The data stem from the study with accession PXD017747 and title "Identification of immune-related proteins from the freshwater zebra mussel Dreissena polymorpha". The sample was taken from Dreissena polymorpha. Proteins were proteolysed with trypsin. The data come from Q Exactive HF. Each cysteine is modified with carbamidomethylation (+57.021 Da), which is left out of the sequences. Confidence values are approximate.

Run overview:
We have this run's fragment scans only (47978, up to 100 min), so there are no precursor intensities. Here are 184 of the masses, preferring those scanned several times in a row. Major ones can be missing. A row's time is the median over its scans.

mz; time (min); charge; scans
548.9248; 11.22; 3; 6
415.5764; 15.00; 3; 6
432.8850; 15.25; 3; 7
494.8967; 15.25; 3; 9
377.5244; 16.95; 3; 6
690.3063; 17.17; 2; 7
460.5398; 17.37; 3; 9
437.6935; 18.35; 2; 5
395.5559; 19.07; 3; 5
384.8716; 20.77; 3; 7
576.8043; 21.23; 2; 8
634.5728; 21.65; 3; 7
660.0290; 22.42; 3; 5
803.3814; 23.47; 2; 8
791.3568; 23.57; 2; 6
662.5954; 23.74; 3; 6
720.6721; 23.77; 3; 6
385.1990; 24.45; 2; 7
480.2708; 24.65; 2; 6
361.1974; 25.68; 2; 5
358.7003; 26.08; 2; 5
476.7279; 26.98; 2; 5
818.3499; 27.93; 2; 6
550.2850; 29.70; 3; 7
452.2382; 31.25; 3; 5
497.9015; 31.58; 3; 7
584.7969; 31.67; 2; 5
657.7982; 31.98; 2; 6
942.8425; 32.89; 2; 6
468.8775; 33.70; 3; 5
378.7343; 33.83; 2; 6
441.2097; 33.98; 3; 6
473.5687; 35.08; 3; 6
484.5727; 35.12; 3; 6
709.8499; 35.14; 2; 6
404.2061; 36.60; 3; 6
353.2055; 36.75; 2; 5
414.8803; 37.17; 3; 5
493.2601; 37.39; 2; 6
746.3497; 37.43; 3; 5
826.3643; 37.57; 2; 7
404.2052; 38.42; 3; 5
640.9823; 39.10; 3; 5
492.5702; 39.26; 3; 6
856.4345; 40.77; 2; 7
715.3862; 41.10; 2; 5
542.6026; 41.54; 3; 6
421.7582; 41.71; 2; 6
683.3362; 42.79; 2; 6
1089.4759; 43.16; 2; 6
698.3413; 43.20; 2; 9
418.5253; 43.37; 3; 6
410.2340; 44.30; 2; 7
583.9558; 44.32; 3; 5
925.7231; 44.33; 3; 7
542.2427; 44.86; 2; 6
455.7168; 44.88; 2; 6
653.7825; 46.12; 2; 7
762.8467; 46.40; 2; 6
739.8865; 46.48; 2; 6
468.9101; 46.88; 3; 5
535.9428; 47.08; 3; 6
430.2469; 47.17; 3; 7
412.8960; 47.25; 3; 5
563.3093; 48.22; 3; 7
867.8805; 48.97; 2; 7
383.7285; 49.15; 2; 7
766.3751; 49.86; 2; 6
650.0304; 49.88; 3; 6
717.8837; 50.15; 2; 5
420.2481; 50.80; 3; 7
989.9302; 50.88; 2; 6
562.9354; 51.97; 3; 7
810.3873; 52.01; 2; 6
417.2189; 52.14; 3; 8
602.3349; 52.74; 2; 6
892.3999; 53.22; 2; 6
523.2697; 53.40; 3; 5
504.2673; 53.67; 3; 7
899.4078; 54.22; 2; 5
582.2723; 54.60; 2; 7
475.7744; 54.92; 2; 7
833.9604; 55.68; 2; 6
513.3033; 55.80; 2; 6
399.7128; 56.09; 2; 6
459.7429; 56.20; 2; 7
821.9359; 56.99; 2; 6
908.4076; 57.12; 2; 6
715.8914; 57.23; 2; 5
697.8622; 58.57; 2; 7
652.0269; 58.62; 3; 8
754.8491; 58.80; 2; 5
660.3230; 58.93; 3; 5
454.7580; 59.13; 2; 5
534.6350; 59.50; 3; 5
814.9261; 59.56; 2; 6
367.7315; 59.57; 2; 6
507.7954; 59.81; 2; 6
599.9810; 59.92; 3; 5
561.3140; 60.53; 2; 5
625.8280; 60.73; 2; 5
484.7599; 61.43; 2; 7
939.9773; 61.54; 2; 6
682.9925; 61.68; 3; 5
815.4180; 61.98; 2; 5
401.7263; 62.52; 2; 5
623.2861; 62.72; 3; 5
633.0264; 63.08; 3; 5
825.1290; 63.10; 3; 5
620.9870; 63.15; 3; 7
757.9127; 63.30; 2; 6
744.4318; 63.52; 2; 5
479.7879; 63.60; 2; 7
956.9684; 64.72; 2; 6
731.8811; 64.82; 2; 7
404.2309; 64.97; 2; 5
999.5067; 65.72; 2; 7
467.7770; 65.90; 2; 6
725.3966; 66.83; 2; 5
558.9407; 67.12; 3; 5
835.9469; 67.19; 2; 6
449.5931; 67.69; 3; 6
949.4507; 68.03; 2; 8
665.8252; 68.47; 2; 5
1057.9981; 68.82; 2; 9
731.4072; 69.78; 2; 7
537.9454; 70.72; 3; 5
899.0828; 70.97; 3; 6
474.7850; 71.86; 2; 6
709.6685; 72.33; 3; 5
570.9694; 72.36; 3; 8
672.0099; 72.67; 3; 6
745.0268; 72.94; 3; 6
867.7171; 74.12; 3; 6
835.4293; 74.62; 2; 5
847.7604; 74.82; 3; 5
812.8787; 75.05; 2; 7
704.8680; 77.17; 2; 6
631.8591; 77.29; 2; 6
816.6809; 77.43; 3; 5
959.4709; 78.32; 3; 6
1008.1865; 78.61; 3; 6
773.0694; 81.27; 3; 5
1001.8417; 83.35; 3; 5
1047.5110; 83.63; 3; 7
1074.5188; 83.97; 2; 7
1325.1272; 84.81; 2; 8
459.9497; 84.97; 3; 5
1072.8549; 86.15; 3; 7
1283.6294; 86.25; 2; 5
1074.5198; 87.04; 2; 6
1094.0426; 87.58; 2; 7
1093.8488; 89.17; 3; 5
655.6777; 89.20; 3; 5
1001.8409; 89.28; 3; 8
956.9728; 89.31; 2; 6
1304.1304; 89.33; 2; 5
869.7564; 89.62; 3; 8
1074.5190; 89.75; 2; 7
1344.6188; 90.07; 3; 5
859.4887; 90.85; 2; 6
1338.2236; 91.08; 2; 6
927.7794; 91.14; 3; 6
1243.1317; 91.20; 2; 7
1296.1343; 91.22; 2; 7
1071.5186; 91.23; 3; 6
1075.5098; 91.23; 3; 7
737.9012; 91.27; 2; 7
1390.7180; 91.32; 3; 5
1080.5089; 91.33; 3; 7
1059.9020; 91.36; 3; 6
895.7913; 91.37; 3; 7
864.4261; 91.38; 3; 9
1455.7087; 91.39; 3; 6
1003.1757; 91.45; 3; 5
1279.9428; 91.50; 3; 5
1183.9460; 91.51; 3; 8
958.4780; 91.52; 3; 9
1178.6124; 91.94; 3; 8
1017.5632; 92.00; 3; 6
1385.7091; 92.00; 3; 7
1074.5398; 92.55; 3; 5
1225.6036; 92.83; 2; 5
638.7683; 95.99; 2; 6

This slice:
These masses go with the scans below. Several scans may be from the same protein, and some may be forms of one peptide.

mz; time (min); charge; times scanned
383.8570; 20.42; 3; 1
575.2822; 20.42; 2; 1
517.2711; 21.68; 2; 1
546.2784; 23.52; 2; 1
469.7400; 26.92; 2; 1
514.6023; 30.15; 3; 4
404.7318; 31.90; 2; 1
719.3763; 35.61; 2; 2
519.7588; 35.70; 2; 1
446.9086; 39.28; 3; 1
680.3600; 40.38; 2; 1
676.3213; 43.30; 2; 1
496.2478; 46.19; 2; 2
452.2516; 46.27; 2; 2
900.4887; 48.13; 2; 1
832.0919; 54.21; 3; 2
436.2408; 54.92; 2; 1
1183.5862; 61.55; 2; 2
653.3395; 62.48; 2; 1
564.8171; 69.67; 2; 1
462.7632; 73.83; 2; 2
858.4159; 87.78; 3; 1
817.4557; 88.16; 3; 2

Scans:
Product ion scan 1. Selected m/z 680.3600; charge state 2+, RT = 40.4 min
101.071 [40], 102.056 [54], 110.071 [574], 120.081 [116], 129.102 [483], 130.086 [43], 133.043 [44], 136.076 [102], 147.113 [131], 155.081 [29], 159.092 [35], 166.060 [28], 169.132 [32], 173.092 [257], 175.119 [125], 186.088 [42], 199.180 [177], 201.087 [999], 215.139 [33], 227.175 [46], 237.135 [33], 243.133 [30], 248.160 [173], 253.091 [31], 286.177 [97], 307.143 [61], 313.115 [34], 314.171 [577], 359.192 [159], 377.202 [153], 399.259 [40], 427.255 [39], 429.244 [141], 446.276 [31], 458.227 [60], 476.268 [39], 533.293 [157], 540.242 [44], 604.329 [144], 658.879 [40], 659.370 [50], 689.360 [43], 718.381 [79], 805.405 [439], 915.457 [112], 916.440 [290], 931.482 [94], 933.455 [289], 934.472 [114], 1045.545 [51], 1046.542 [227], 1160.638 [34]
Assigned peaks: 147.11 is y1, 248.16 is y2, 377.20 is y3, 476.27 is y4, 533.29 is y5, 604.33 is y6, 805.41 is y8, 933.46 is y9, 1046.54 is y10, 201.09 is b2, 314.17 is b3, 427.26 is b4, 129.10 is y1-H2O, 130.09 is y1-NH3, 359.19 is y3-H2O, 915.46 is y9-H2O, 916.44 is y9-NH3, 458.23 is y9-H2O²⁺, 173.09 is a2, 286.18 is a3, 399.26 is a4, 186.09 is internal NA, 199.18 is internal LL-CO, 215.14 is internal EL-CO, 227.18 is internal LL, 243.13 is internal EL, 101.07 is Q immonium, 102.06 is E immonium
Candidate: AELLQSNAGVETK (75%); or AELIQSNAGVETK (25%)
The sequence fits with Ile and with Leu.

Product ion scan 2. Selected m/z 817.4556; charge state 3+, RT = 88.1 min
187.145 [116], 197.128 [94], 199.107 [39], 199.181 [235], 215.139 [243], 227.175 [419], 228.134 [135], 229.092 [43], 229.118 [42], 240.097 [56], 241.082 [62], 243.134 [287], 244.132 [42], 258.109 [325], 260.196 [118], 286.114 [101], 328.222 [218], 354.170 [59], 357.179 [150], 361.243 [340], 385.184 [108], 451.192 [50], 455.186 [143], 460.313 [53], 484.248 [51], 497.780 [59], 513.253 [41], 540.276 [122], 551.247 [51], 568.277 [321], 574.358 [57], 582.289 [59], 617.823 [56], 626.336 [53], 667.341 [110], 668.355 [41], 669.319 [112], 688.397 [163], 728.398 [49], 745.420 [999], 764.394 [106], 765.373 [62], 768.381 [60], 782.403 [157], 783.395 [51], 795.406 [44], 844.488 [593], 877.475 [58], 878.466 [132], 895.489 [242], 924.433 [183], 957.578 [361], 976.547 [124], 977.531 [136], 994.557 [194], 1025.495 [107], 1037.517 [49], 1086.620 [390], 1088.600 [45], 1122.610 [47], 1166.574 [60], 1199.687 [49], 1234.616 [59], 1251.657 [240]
Assigned peaks: 260.20 is y2, 361.24 is y3, 460.31 is y4, 574.36 is y5, 688.40 is y6, 745.42 is y7, 844.49 is y8, 957.58 is y9, 1086.62 is y10, 1199.69 is y11, 227.18 is b2, 328.22 is b3, 668.36 is b6, 782.40 is b7, 895.49 is b8, 994.56 is b9, 1122.61 is b10, 1251.66 is b11, 728.40 is y7-NH3, 764.39 is b7-H2O, 765.37 is b7-NH3, 877.48 is b8-H2O, 878.47 is b8-NH3, 976.55 is b9-H2O, 977.53 is b9-NH3, 199.18 is a2, 187.15 is internal LT-CO, 197.13 is internal LT-H2O, 199.11 is internal TP, 215.14 is internal LT, 228.13 is internal NI, 229.09 is internal NN, 240.10 is internal QE-H2O, 243.13 is internal EI, 258.11 is internal QE, 286.11 is internal GNN, 357.18 is internal VQE, 385.18 is internal VGNN, 455.19 is internal PENN, 667.34 is internal PENNIV
Candidate: LLTPENNIVQEIEIVGNNVTLK (99%)

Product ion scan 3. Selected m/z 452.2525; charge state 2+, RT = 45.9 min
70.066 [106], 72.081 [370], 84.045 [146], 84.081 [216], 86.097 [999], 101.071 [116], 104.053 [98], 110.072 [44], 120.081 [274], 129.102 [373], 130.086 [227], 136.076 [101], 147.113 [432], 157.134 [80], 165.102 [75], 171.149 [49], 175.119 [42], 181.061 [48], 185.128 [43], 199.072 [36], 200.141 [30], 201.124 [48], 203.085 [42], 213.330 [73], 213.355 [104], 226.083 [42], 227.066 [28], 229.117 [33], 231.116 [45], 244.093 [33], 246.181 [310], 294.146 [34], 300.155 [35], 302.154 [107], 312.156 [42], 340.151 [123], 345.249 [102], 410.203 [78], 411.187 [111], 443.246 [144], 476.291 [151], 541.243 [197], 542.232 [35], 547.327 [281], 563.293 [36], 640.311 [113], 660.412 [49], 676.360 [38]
Assigned peaks: 147.11 is y1, 246.18 is y2, 345.25 is y3, 476.29 is y4, 547.33 is y5, 660.41 is y6, 244.09 is b2, 129.10 is y1-H2O, 130.09 is y1-NH3, 226.08 is b2-H2O, 227.07 is b2-NH3, 340.15 is b3-NH3, 410.20 is b4-H2O, 411.19 is b4-NH3, 541.24 is b5-H2O, 542.23 is b5-NH3, 640.31 is b6-H2O, 101.07 is a1, 443.25 is precursor-H2O²⁺, 157.13 is internal LA-CO, 185.13 is internal LA, 201.12 is internal DL-CO, 203.09 is internal AM, 229.12 is internal DL, 231.12 is internal MV, 300.16 is internal DLA, 302.15 is internal AMV, 72.08 is V immonium, 84.05 is Q-NH3 immonium, 84.08 is K-NH3 immonium, 86.10 is L/I immonium, 104.05 is M immonium
Candidate: QDLAMVVK (99%)

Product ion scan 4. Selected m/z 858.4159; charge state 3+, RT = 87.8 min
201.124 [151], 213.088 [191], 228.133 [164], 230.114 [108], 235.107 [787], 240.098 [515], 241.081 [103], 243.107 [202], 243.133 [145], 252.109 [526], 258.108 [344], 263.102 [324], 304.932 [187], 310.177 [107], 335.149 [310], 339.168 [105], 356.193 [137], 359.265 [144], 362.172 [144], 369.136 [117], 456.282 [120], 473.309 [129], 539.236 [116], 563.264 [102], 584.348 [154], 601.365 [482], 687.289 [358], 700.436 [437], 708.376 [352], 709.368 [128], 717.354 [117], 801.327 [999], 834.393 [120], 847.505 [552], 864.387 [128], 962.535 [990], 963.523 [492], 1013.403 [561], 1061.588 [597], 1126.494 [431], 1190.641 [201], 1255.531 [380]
Assigned peaks: 359.27 is y3, 473.31 is y4, 601.37 is y5, 700.44 is y6, 847.51 is y7, 962.54 is y8, 1061.59 is y9, 1190.64 is y10, 263.10 is b2, 687.29 is b5, 801.33 is b6, 1013.40 is b8, 1126.49 is b9, 1255.53 is b10, 456.28 is y4-NH3, 584.35 is y5-NH3, 235.11 is a2, 213.09 is internal PD, 228.13 is internal VQ, 230.11 is internal EQ-CO, 240.10 is internal EQ-H2O, 243.11 is internal QN, 243.13 is internal LE, 252.11 is internal HN, 258.11 is internal EQ, 356.19 is internal QNI, 362.17 is internal VDF, 539.24 is internal TWHN
Candidate: DFTWHNPDLEQEVDFVQNIVK (99%)

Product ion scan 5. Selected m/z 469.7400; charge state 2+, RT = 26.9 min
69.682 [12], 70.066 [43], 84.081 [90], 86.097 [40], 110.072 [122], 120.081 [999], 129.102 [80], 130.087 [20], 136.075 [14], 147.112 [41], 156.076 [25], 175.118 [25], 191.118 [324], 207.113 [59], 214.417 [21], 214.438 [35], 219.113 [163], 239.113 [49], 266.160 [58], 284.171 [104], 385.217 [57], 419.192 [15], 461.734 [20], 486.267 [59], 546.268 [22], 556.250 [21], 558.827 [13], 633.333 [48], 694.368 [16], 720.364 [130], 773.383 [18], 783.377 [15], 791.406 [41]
Assigned peaks: 147.11 is y1, 284.17 is y2, 385.22 is y3, 486.27 is y4, 633.33 is y5, 720.36 is y6, 791.41 is y7, 219.11 is b2, 129.10 is y1-H2O, 130.09 is y1-NH3, 266.16 is y2-H2O, 773.38 is y7-H2O, 191.12 is a2, 239.11 is internal TH, 84.08 is K-NH3 immonium, 110.07 is H immonium, 120.08 is F immonium
Candidate: FASFTTHK (99%)

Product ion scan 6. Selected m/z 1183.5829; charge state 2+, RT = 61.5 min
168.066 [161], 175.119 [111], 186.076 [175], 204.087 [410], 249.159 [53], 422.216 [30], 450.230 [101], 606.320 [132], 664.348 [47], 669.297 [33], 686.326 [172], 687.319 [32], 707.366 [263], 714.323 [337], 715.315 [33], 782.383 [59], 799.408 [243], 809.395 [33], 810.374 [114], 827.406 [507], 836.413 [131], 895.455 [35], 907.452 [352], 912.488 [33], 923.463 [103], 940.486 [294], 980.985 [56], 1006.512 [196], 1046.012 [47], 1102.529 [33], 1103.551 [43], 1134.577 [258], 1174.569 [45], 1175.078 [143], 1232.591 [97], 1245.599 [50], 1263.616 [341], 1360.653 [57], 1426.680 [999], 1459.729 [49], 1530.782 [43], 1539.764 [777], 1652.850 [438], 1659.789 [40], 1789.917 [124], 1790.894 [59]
Assigned peaks: 175.12 is y1, 450.23 is y4, 606.32 is y6, 707.37 is y7, 836.41 is y8, 907.45 is y9, 1006.51 is y10, 1134.58 is y11, 1263.62 is y12, 1426.68 is y13, 1539.76 is y14, 1652.85 is y15, 1789.92 is y16, 895.46 is y16²⁺, 980.99 is y18²⁺, 714.32 is b6, 827.41 is b7, 940.49 is b8, 1103.55 is b9, 1232.59 is b10, 1360.65 is b11, 1459.73 is b12, 1659.79 is b14, 1046.01 is b19²⁺, 1245.60 is y12-H2O, 809.40 is b7-H2O, 810.37 is b7-NH3, 923.46 is b8-NH3, 249.16 is a2, 686.33 is a6, 799.41 is a7, 912.49 is a8, 1174.57 is precursor-H2O²⁺, 1175.08 is precursor-NH3²⁺, 422.22 is internal GNHL
Candidate: YLEGNHLIYEQVAETGVSSTR (99%)

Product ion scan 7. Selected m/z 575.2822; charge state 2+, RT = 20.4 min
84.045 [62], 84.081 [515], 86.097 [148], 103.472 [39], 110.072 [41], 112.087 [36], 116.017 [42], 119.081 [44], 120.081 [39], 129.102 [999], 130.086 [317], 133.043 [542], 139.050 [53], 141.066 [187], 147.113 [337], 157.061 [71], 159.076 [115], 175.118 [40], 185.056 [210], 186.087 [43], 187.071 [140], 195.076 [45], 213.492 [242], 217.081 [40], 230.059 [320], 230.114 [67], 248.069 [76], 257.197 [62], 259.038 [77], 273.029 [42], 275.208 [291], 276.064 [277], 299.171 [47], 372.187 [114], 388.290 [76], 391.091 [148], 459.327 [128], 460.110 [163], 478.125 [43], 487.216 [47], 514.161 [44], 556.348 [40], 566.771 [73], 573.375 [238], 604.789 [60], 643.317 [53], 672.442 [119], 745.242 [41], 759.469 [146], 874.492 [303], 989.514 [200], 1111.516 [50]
Assigned peaks: 147.11 is y1, 275.21 is y2, 388.29 is y3, 459.33 is y4, 573.38 is y5, 672.44 is y6, 759.47 is y7, 874.49 is y8, 989.51 is y9, 276.06 is b2, 391.09 is b3, 478.13 is b4, 129.10 is y1-H2O, 130.09 is y1-NH3, 257.20 is y2-H2O, 556.35 is y5-NH3, 460.11 is b4-H2O, 745.24 is b7-NH3, 133.04 is a1, 248.07 is a2, 566.77 is precursor-NH3²⁺, 186.09 is internal NA, 299.17 is internal NAL, 372.19 is internal SVNA, 84.08 is K-NH3 immonium, 86.10 is L/I immonium
Candidate: CDDSVNALKK (99%)

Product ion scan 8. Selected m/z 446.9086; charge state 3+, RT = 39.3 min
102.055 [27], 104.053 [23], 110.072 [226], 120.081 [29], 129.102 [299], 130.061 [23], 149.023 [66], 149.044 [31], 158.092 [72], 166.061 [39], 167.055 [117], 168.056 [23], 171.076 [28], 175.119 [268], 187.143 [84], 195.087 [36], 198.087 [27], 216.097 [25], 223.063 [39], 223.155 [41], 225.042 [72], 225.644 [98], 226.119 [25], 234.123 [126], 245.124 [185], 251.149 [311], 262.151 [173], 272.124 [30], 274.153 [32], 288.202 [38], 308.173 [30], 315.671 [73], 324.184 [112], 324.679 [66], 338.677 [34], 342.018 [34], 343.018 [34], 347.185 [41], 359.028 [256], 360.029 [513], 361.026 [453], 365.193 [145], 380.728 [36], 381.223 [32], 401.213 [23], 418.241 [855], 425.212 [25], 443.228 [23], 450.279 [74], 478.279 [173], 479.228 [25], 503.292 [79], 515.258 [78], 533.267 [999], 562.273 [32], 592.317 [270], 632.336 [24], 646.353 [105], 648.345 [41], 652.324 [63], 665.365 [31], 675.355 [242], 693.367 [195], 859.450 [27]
Assigned peaks: 175.12 is y1, 262.15 is y2, 418.24 is y4, 533.27 is y5, 646.35 is y6, 251.15 is b2, 308.17 is b3, 365.19 is b4, 478.28 is b5, 592.32 is b6, 693.37 is b7, 347.19 is b7²⁺, 158.09 is y1-NH3, 245.12 is y2-NH3, 401.21 is y4-NH3, 515.26 is y5-H2O, 675.36 is b7-H2O, 338.68 is b7-NH3²⁺, 223.16 is a2, 450.28 is a5, 195.09 is internal HG, 198.09 is internal NT-H2O, 216.10 is internal NT, 272.12 is internal DGV, 110.07 is H immonium
Candidate: LHGGLNTLDGVSR (99%)

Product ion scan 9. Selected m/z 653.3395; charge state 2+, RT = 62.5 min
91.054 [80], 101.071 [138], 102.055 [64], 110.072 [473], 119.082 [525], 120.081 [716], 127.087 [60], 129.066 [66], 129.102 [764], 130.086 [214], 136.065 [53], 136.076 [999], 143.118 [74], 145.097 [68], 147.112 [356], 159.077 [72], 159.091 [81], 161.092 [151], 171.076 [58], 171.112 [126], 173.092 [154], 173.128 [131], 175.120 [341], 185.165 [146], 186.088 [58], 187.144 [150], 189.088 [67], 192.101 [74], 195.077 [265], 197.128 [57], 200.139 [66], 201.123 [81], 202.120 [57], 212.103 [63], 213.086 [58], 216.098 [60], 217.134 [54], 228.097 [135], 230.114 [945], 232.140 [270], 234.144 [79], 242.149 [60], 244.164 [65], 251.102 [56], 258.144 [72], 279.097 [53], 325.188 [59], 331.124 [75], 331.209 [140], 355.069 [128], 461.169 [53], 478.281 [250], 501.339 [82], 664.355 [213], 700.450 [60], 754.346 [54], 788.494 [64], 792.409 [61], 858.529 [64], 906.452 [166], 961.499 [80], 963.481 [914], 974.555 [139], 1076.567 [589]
Assigned peaks: 175.12 is y1, 232.14 is y2, 331.21 is y3, 478.28 is y4, 664.36 is y5, 792.41 is y6, 906.45 is y7, 963.48 is y8, 1076.57 is y9, 230.11 is b2, 212.10 is b2-H2O, 213.09 is b2-NH3, 325.19 is b3-H2O, 202.12 is a2, 143.12 is internal IG-CO, 171.11 is internal IG, 242.15 is internal QI, 101.07 is Q immonium, 120.08 is F immonium, 159.09 is W immonium
Candidate: TQIGNQWFVGR (99%)

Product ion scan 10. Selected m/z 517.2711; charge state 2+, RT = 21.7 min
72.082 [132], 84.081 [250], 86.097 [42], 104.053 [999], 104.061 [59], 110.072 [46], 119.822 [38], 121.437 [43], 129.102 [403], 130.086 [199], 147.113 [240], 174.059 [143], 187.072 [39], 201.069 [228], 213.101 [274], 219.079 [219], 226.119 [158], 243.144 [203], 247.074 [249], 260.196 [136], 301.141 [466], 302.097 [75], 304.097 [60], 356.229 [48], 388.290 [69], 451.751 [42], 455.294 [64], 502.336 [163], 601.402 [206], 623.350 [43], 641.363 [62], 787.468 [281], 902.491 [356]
Assigned peaks: 147.11 is y1, 260.20 is y2, 388.29 is y3, 502.34 is y4, 601.40 is y5, 787.47 is y7, 902.49 is y8, 451.75 is y8²⁺, 247.07 is b2, 304.10 is b3, 129.10 is y1-H2O, 130.09 is y1-NH3, 219.08 is a2, 187.07 is internal GE, 243.14 is internal NK, 302.10 is internal DGE, 356.23 is internal NKL, 455.29 is internal VNKL, 72.08 is V immonium, 84.08 is K-NH3 immonium, 86.10 is L/I immonium, 104.05 is M immonium
Candidate: MDGEVNKLK (99%)

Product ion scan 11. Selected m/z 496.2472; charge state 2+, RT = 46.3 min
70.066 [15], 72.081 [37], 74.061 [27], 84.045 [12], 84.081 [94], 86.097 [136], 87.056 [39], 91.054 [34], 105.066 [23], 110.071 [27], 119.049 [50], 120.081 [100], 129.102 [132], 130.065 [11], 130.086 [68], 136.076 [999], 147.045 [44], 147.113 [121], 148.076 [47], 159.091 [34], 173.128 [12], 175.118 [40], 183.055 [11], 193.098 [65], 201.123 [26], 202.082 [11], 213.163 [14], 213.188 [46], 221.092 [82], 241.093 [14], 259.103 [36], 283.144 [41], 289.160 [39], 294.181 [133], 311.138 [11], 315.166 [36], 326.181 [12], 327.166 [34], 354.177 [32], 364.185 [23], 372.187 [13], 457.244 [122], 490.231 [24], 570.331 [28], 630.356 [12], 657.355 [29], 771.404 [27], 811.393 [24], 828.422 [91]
Assigned peaks: 147.11 is y1, 294.18 is y2, 457.24 is y3, 570.33 is y4, 657.36 is y5, 771.40 is y6, 828.42 is y7, 221.09 is b2, 129.10 is y1-H2O, 130.09 is y1-NH3, 811.39 is y7-NH3, 193.10 is a2, 173.13 is internal SI-CO, 201.12 is internal SI, 202.08 is internal NS, 241.09 is internal GNS-H2O, 259.10 is internal GNS, 283.14 is internal YF-CO, 311.14 is internal YF, 315.17 is internal NSI, 364.19 is internal SIY, 372.19 is internal GNSI, 84.08 is K-NH3 immonium, 86.10 is L/I immonium, 87.06 is N immonium, 120.08 is F immonium, 136.08 is Y immonium
Candidate: YGNSIYFK (99%)

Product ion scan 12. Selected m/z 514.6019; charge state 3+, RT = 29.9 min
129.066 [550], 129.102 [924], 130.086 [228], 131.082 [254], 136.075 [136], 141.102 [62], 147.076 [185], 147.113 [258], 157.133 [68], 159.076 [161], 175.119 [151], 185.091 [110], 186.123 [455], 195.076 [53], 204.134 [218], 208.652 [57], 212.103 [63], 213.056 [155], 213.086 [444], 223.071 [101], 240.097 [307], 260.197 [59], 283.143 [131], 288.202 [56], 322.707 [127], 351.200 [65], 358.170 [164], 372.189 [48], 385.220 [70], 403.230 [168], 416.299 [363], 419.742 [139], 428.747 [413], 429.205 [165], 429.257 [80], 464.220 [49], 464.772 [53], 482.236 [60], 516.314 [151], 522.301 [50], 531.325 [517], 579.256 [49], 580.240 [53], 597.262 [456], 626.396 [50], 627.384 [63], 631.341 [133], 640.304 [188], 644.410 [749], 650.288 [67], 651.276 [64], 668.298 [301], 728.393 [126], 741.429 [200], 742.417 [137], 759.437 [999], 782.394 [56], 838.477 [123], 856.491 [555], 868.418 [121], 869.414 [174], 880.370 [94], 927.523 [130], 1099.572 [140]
Assigned peaks: none made
Candidate: none found

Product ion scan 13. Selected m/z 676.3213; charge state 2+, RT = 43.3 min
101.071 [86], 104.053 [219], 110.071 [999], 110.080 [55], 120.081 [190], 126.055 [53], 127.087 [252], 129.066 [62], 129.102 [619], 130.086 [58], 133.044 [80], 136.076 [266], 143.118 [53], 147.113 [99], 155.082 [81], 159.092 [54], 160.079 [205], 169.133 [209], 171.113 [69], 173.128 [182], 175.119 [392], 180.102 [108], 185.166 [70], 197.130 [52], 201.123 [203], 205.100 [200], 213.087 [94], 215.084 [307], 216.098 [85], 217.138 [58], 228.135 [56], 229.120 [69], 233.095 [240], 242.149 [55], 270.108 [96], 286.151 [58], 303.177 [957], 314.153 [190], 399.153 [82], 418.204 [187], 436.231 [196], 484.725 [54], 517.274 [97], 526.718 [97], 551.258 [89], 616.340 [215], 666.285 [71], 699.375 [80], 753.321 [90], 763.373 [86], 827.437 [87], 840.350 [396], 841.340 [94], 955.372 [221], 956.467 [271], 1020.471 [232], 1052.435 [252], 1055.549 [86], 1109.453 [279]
Assigned peaks: 175.12 is y1, 303.18 is y2, 418.20 is y3, 517.27 is y4, 616.34 is y5, 763.37 is y6, 1020.47 is y8, 233.10 is b2, 286.15 is y2-NH3, 699.38 is y6-CH4SO, 827.44 is y7-CH4SO, 1055.55 is y9-CH4SO, 215.08 is b2-H2O, 314.15 is b3-H2O, 205.10 is a2, 101.07 is Q immonium, 104.05 is M immonium
Candidate: MTVEQM[+15.9949]VVDQR (99%)

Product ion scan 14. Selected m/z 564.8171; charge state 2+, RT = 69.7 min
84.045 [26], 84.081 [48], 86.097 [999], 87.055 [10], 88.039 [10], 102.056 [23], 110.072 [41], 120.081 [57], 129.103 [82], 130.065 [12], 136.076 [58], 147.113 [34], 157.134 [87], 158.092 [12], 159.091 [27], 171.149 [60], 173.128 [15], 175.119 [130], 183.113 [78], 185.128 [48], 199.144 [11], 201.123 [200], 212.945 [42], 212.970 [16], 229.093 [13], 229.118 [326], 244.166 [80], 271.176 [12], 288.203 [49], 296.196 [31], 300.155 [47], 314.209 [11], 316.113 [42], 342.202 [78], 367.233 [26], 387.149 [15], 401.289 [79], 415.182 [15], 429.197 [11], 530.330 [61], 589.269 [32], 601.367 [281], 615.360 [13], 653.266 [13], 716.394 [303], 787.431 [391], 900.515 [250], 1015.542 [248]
Assigned peaks: 175.12 is y1, 288.20 is y2, 401.29 is y3, 530.33 is y4, 601.37 is y5, 716.39 is y6, 787.43 is y7, 900.52 is y8, 1015.54 is y9, 229.12 is b2, 342.20 is b3, 158.09 is y1-NH3, 271.18 is y2-NH3, 201.12 is a2, 314.21 is a3, 157.13 is internal LA-CO, 185.13 is internal LA, 300.16 is internal DLA, 316.11 is internal DAE, 387.15 is internal ADAE, 415.18 is internal DLAD, 429.20 is internal DAEI, 84.05 is E-H2O immonium, 86.10 is L/I immonium, 88.04 is D immonium, 102.06 is E immonium
Candidate: IDLADAEIIR (99%)

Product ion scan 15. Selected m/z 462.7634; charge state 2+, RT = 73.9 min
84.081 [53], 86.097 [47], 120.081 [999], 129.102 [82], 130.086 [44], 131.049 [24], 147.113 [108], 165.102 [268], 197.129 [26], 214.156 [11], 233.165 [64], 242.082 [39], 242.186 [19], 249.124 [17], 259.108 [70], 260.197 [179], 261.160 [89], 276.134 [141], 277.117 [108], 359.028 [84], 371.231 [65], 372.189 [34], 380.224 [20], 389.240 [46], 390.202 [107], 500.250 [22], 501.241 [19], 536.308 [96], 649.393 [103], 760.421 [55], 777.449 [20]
Assigned peaks: 147.11 is y1, 260.20 is y2, 389.24 is y3, 536.31 is y4, 649.39 is y5, 777.45 is y6, 276.13 is b2, 129.10 is y1-H2O, 130.09 is y1-NH3, 242.19 is y2-H2O, 371.23 is y3-H2O, 760.42 is y6-NH3, 380.22 is y6-H2O²⁺, 259.11 is b2-NH3, 372.19 is b3-NH3, 233.17 is internal IF-CO, 249.12 is internal FE-CO, 261.16 is internal IF, 277.12 is internal FE, 390.20 is internal IFE, 84.08 is K-NH3 immonium, 86.10 is L/I immonium, 120.08 is F immonium
Candidate: FQIFELK (98%)

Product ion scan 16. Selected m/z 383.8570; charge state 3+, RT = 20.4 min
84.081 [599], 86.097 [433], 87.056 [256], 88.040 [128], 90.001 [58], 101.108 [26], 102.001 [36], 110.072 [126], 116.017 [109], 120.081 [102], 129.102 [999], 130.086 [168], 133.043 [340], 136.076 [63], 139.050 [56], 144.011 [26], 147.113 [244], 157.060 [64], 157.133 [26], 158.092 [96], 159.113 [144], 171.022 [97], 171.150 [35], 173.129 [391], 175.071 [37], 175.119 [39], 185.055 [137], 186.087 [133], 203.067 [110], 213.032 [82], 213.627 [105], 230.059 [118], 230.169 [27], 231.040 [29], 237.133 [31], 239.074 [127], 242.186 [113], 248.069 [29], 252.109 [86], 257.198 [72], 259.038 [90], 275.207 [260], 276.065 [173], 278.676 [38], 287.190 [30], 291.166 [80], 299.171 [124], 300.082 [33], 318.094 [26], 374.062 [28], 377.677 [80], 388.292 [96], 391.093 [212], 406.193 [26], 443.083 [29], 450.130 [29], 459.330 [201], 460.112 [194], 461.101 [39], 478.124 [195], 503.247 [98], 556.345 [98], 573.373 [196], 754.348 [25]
Same neutral mass as scan 7, in a different charge state and at about the same time. Shared peaks include that scan's b2, b3, b4, y1, y2, y3, y4 and y5.
Assigned peaks: 147.11 is y1, 275.21 is y2, 388.29 is y3, 459.33 is y4, 230.17 is y4²⁺, 573.37 is y5, 287.19 is y5²⁺, 276.07 is b2, 391.09 is b3, 478.12 is b4, 129.10 is y1-H2O, 130.09 is y1-NH3, 257.20 is y2-H2O, 556.35 is y5-NH3, 278.68 is y5-NH3²⁺, 460.11 is b4-H2O, 133.04 is a1, 248.07 is a2, 450.13 is a4, 299.17 is internal NAL, 300.08 is internal DDS-H2O, 318.09 is internal DDS, 84.08 is K-NH3 immonium, 86.10 is L/I immonium, 87.06 is N immonium, 88.04 is D immonium, 101.11 is K immonium
Candidate: CDDSVNALKK (99%)

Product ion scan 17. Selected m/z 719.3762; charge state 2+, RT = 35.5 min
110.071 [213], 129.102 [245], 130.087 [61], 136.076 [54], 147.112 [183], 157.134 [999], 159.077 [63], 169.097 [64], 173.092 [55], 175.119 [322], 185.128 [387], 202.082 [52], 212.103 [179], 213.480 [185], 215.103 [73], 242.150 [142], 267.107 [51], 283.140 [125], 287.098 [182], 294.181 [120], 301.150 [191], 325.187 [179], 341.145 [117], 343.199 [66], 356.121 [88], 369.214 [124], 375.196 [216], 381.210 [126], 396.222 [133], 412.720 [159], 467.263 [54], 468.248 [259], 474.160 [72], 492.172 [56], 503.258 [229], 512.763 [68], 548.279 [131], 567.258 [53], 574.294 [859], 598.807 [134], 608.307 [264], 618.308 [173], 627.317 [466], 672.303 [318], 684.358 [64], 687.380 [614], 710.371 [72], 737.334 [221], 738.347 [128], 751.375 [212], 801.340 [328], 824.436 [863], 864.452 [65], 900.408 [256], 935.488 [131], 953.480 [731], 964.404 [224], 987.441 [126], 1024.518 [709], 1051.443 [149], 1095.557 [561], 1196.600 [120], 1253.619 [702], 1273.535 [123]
Assigned peaks: 175.12 is y1, 375.20 is y3, 503.26 is y4, 574.29 is y5, 687.38 is y6, 824.44 is y7, 412.72 is y7²⁺, 953.48 is y8, 1024.52 is y9, 512.76 is y9²⁺, 1095.56 is y10, 548.28 is y10²⁺, 1196.60 is y11, 598.81 is y11²⁺, 1253.62 is y12, 627.32 is y12²⁺, 185.13 is b2, 242.15 is b3, 343.20 is b4, 751.38 is b8, 864.45 is b9, 935.49 is b10, 468.25 is b10²⁺, 618.31 is y12-H2O²⁺, 325.19 is b4-H2O, 396.22 is b5-H2O, 467.26 is b6-H2O, 157.13 is a2, 710.37 is precursor-H2O²⁺, 159.08 is internal GT, 173.09 is internal TA, 267.11 is internal EH, 301.15 is internal GTAA, 110.07 is H immonium
Candidate: AIGTAAEHIAQAER (99%)

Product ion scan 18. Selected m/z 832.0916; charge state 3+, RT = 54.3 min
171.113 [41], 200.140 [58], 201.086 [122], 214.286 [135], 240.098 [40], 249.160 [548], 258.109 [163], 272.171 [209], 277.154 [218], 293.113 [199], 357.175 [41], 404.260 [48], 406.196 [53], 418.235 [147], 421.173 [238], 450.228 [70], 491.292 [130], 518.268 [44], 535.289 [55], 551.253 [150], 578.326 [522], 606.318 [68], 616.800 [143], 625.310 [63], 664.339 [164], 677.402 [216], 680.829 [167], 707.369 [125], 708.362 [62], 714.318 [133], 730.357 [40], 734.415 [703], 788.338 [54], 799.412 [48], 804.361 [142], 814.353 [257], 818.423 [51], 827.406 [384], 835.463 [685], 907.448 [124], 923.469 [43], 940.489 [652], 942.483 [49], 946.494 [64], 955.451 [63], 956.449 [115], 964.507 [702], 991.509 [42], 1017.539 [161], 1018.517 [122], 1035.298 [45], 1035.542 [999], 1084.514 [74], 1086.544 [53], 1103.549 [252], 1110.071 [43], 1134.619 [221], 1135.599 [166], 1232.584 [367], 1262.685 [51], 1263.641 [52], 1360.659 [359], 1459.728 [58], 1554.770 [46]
Relative to scan 6, the neutral mass is about 128.10 Da heavier. Recurring here: scan 6's b6, b7, b8, b9, b10, b11 and b12. Moved by the same mass: that scan's y4 to 578.33 (y5 here), y6 to 734.42 (y7 here), y7 to 835.46 (y8 here), y8 to 964.51 (y9 here), y9 to 1035.54 (y10 here).
Assigned peaks: 404.26 is y3, 491.29 is y4, 578.33 is y5, 677.40 is y6, 734.42 is y7, 835.46 is y8, 418.24 is y8²⁺, 964.51 is y9, 1035.54 is y10, 518.27 is y10²⁺, 1134.62 is y11, 1262.69 is y12, 1554.77 is y14, 277.15 is b2, 406.20 is b3, 714.32 is b6, 827.41 is b7, 940.49 is b8, 1103.55 is b9, 1232.58 is b10, 616.80 is b10²⁺, 1360.66 is b11, 680.83 is b11²⁺, 1459.73 is b12, 730.36 is b12²⁺, 818.42 is y8-NH3, 946.49 is y9-H2O, 1017.54 is y10-H2O, 1018.52 is y10-NH3, 923.47 is b8-NH3, 249.16 is a2, 799.41 is a7, 171.11 is internal VA, 201.09 is internal AE, 240.10 is internal EQ-H2O, 258.11 is internal EQ, 293.11 is internal YE, 357.18 is internal EQV, 421.17 is internal YEQ
Candidate: YLEGNHLIYEQVAETGVSSTRK (99%)

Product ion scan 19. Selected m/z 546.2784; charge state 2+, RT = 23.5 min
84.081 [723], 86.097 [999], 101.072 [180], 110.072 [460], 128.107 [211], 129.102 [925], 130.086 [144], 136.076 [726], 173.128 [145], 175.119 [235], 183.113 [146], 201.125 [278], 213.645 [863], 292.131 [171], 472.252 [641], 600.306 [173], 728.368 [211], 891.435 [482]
Assigned peaks: 175.12 is y1, 472.25 is y4, 600.31 is y5, 728.37 is y6, 891.44 is y7, 201.13 is b2, 183.11 is b2-H2O, 173.13 is a2, 101.07 is Q immonium, 136.08 is Y immonium
Candidate: VTYQQPAER (98%)

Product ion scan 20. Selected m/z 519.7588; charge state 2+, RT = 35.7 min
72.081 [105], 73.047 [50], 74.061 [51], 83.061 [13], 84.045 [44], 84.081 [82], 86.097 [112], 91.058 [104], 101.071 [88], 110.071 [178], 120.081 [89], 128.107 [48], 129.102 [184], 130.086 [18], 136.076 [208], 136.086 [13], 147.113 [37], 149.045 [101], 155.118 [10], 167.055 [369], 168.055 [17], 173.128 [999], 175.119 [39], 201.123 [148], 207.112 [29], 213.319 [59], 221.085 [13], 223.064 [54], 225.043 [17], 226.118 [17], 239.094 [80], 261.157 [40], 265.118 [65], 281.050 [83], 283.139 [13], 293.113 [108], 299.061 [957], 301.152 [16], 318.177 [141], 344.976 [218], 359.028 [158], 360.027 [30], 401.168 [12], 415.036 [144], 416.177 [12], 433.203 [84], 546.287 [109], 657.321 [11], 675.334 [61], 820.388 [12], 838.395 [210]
Assigned peaks: 147.11 is y1, 261.16 is y2, 318.18 is y3, 433.20 is y4, 546.29 is y5, 675.33 is y6, 838.40 is y7, 201.12 is b2, 129.10 is y1-H2O, 130.09 is y1-NH3, 301.15 is y3-NH3, 416.18 is y4-NH3, 657.32 is y6-H2O, 820.39 is y7-H2O, 74.06 is a1, 173.13 is a2, 265.12 is internal YE-CO, 293.11 is internal YE, 72.08 is V immonium, 84.05 is E-H2O immonium, 84.08 is K-NH3 immonium, 86.10 is L/I immonium, 136.08 is Y immonium
Candidate: TVYELDGNK (99%)

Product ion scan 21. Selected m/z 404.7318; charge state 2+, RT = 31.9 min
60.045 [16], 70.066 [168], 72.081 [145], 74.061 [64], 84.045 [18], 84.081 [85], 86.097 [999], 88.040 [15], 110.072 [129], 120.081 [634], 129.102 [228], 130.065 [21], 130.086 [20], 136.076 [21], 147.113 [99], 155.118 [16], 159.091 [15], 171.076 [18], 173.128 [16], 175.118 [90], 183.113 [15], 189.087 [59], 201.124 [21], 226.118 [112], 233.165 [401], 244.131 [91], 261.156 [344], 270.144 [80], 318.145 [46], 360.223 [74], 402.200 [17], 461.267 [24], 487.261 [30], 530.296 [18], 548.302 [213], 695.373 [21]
Assigned peaks: 147.11 is y1, 360.22 is y3, 461.27 is y4, 695.37 is y6, 261.16 is b2, 548.30 is b5, 129.10 is y1-H2O, 130.09 is y1-NH3, 244.13 is y2-NH3, 530.30 is b5-H2O, 233.17 is a2, 171.08 is internal ST-H2O, 173.13 is internal TV-CO, 183.11 is internal TV-H2O, 189.09 is internal ST, 201.12 is internal TV, 60.05 is S immonium, 72.08 is V immonium, 74.06 is T immonium, 84.08 is K-NH3 immonium, 86.10 is L/I immonium, 120.08 is F immonium
Candidate: LFSTVNK (99%)

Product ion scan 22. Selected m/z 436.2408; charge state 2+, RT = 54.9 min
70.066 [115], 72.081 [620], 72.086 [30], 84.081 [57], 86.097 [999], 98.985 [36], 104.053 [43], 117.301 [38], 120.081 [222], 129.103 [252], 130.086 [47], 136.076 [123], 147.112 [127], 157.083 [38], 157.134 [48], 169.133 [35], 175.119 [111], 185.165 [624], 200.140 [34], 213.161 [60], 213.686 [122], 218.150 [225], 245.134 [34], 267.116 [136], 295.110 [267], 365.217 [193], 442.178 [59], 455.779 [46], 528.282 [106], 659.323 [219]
Assigned peaks: 147.11 is y1, 218.15 is y2, 365.22 is y3, 528.28 is y4, 659.32 is y5, 213.16 is b2, 129.10 is y1-H2O, 130.09 is y1-NH3, 200.14 is y2-H2O, 185.17 is a2, 245.13 is internal IM, 267.12 is internal MY-CO, 295.11 is internal MY, 442.18 is internal MYF, 72.08 is V immonium, 84.08 is K-NH3 immonium, 86.10 is L/I immonium, 104.05 is M immonium, 120.08 is F immonium, 136.08 is Y immonium
Candidate: VIMYFAK (99%)

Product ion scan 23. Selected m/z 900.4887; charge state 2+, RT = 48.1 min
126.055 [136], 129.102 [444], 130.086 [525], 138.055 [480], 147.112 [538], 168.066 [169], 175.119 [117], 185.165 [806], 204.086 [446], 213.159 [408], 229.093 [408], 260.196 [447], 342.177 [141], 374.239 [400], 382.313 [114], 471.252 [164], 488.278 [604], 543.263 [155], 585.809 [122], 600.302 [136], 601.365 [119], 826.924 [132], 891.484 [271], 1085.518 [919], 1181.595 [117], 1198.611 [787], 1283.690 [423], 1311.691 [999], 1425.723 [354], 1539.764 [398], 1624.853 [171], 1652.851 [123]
Assigned peaks: 147.11 is y1, 260.20 is y2, 374.24 is y3, 488.28 is y4, 601.37 is y5, 213.16 is b2, 1085.52 is b9, 543.26 is b9²⁺, 1198.61 is b10, 1311.69 is b11, 1425.72 is b12, 1539.76 is b13, 1652.85 is b14, 826.92 is b14²⁺, 129.10 is y1-H2O, 130.09 is y1-NH3, 471.25 is y4-NH3, 185.17 is a2, 1283.69 is a11, 1624.85 is a14, 229.09 is internal NN, 342.18 is internal INN
Candidate: LVENTERNELINNLK as its M+1 isotope (99%)

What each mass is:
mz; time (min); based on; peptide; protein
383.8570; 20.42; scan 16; CDDSVNALKK; a variant or close relative of Uncharacterized protein (A0A9D4C832)
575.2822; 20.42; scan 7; CDDSVNALKK; a variant or close relative of Uncharacterized protein (A0A9D4C832)
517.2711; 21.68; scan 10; MDGEVNKLK; Uncharacterized protein (A0A9D4C832)
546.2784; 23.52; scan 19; VTYQQPAER; Myosin heavy chain (A0A9D4I5J7)
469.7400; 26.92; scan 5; FASFTTHK; C-type lectin domain-containing protein (A0A9D4LK64)
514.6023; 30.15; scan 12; no label; -
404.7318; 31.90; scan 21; LFSTVNK; Uncharacterized protein (A0A9D4C832)
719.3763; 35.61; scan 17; AIGTAAEHIAQAER; Uncharacterized protein (A0A9D3Y3I4)
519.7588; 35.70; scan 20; TVYELDGNK; Uncharacterized protein (A0A9D3Y3I4)
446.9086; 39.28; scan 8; LHGGLNTLDGVSR; Uncharacterized protein (A0A9D4C832)
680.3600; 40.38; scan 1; AELLQSNAGVETK (I or L uncertain); Uncharacterized protein (A0A9D4C832)
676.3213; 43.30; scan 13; MTVEQM[+15.9949]VVDQR; Uncharacterized protein (A0A9D4C832)
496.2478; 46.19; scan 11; YGNSIYFK; C-type lectin domain-containing protein (A0A9D4LK64)
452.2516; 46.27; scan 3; QDLAMVVK; C-type lectin domain-containing protein (A0A9D4LK64)
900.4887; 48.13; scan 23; LVENTERNELINNLK as its M+1 isotope; Uncharacterized protein (A0A9D4C832)
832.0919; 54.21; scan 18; YLEGNHLIYEQVAETGVSSTRK; Uncharacterized protein (A0A9D3Y3I4)
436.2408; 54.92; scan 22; VIMYFAK; Myosin heavy chain (A0A9D4I5J7)
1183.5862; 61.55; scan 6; YLEGNHLIYEQVAETGVSSTR; Uncharacterized protein (A0A9D3Y3I4)
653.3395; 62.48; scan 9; TQIGNQWFVGR; Cell wall hydrolase SleB domain-containing protein (A0A9D4JNR6)
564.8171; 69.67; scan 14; IDLADAEIIR; Uncharacterized protein (A0A9D4C832)
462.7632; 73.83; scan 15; FQIFELK; Uncharacterized protein (A0A9D4C832)
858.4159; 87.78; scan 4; DFTWHNPDLEQEVDFVQNIVK; Valine--tRNA ligase (A0A9D4R1F4)
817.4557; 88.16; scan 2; LLTPENNIVQEIEIVGNNVTLK; Uncharacterized protein (A0A9D3Y3I4)

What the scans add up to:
- Scans 1, 7, 8, 10, 13, 14, 15, 16, 21 and 23: 9 peptides of Uncharacterized protein (DPMN_061560, A0A9D4C832) or of its close relatives.
- Scans 2, 6, 17, 18 and 20: 5 peptides of Uncharacterized protein (DPMN_194090, A0A9D3Y3I4). These scans cover residues 25-60, 90-98 and 114-135 of its 139 residues.
- Scans 3, 5 and 11: 3 peptides of C-type lectin domain-containing protein (DPMN_100949, A0A9D4LK64). These scans cover residues 37-44 and 227-242 of its 367 residues.
- Scans 19 and 22: 2 peptides of Myosin heavy chain (DPMN_182601, A0A9D4I5J7). These scans cover residues 189-195 and 273-281 of its 1947 residues.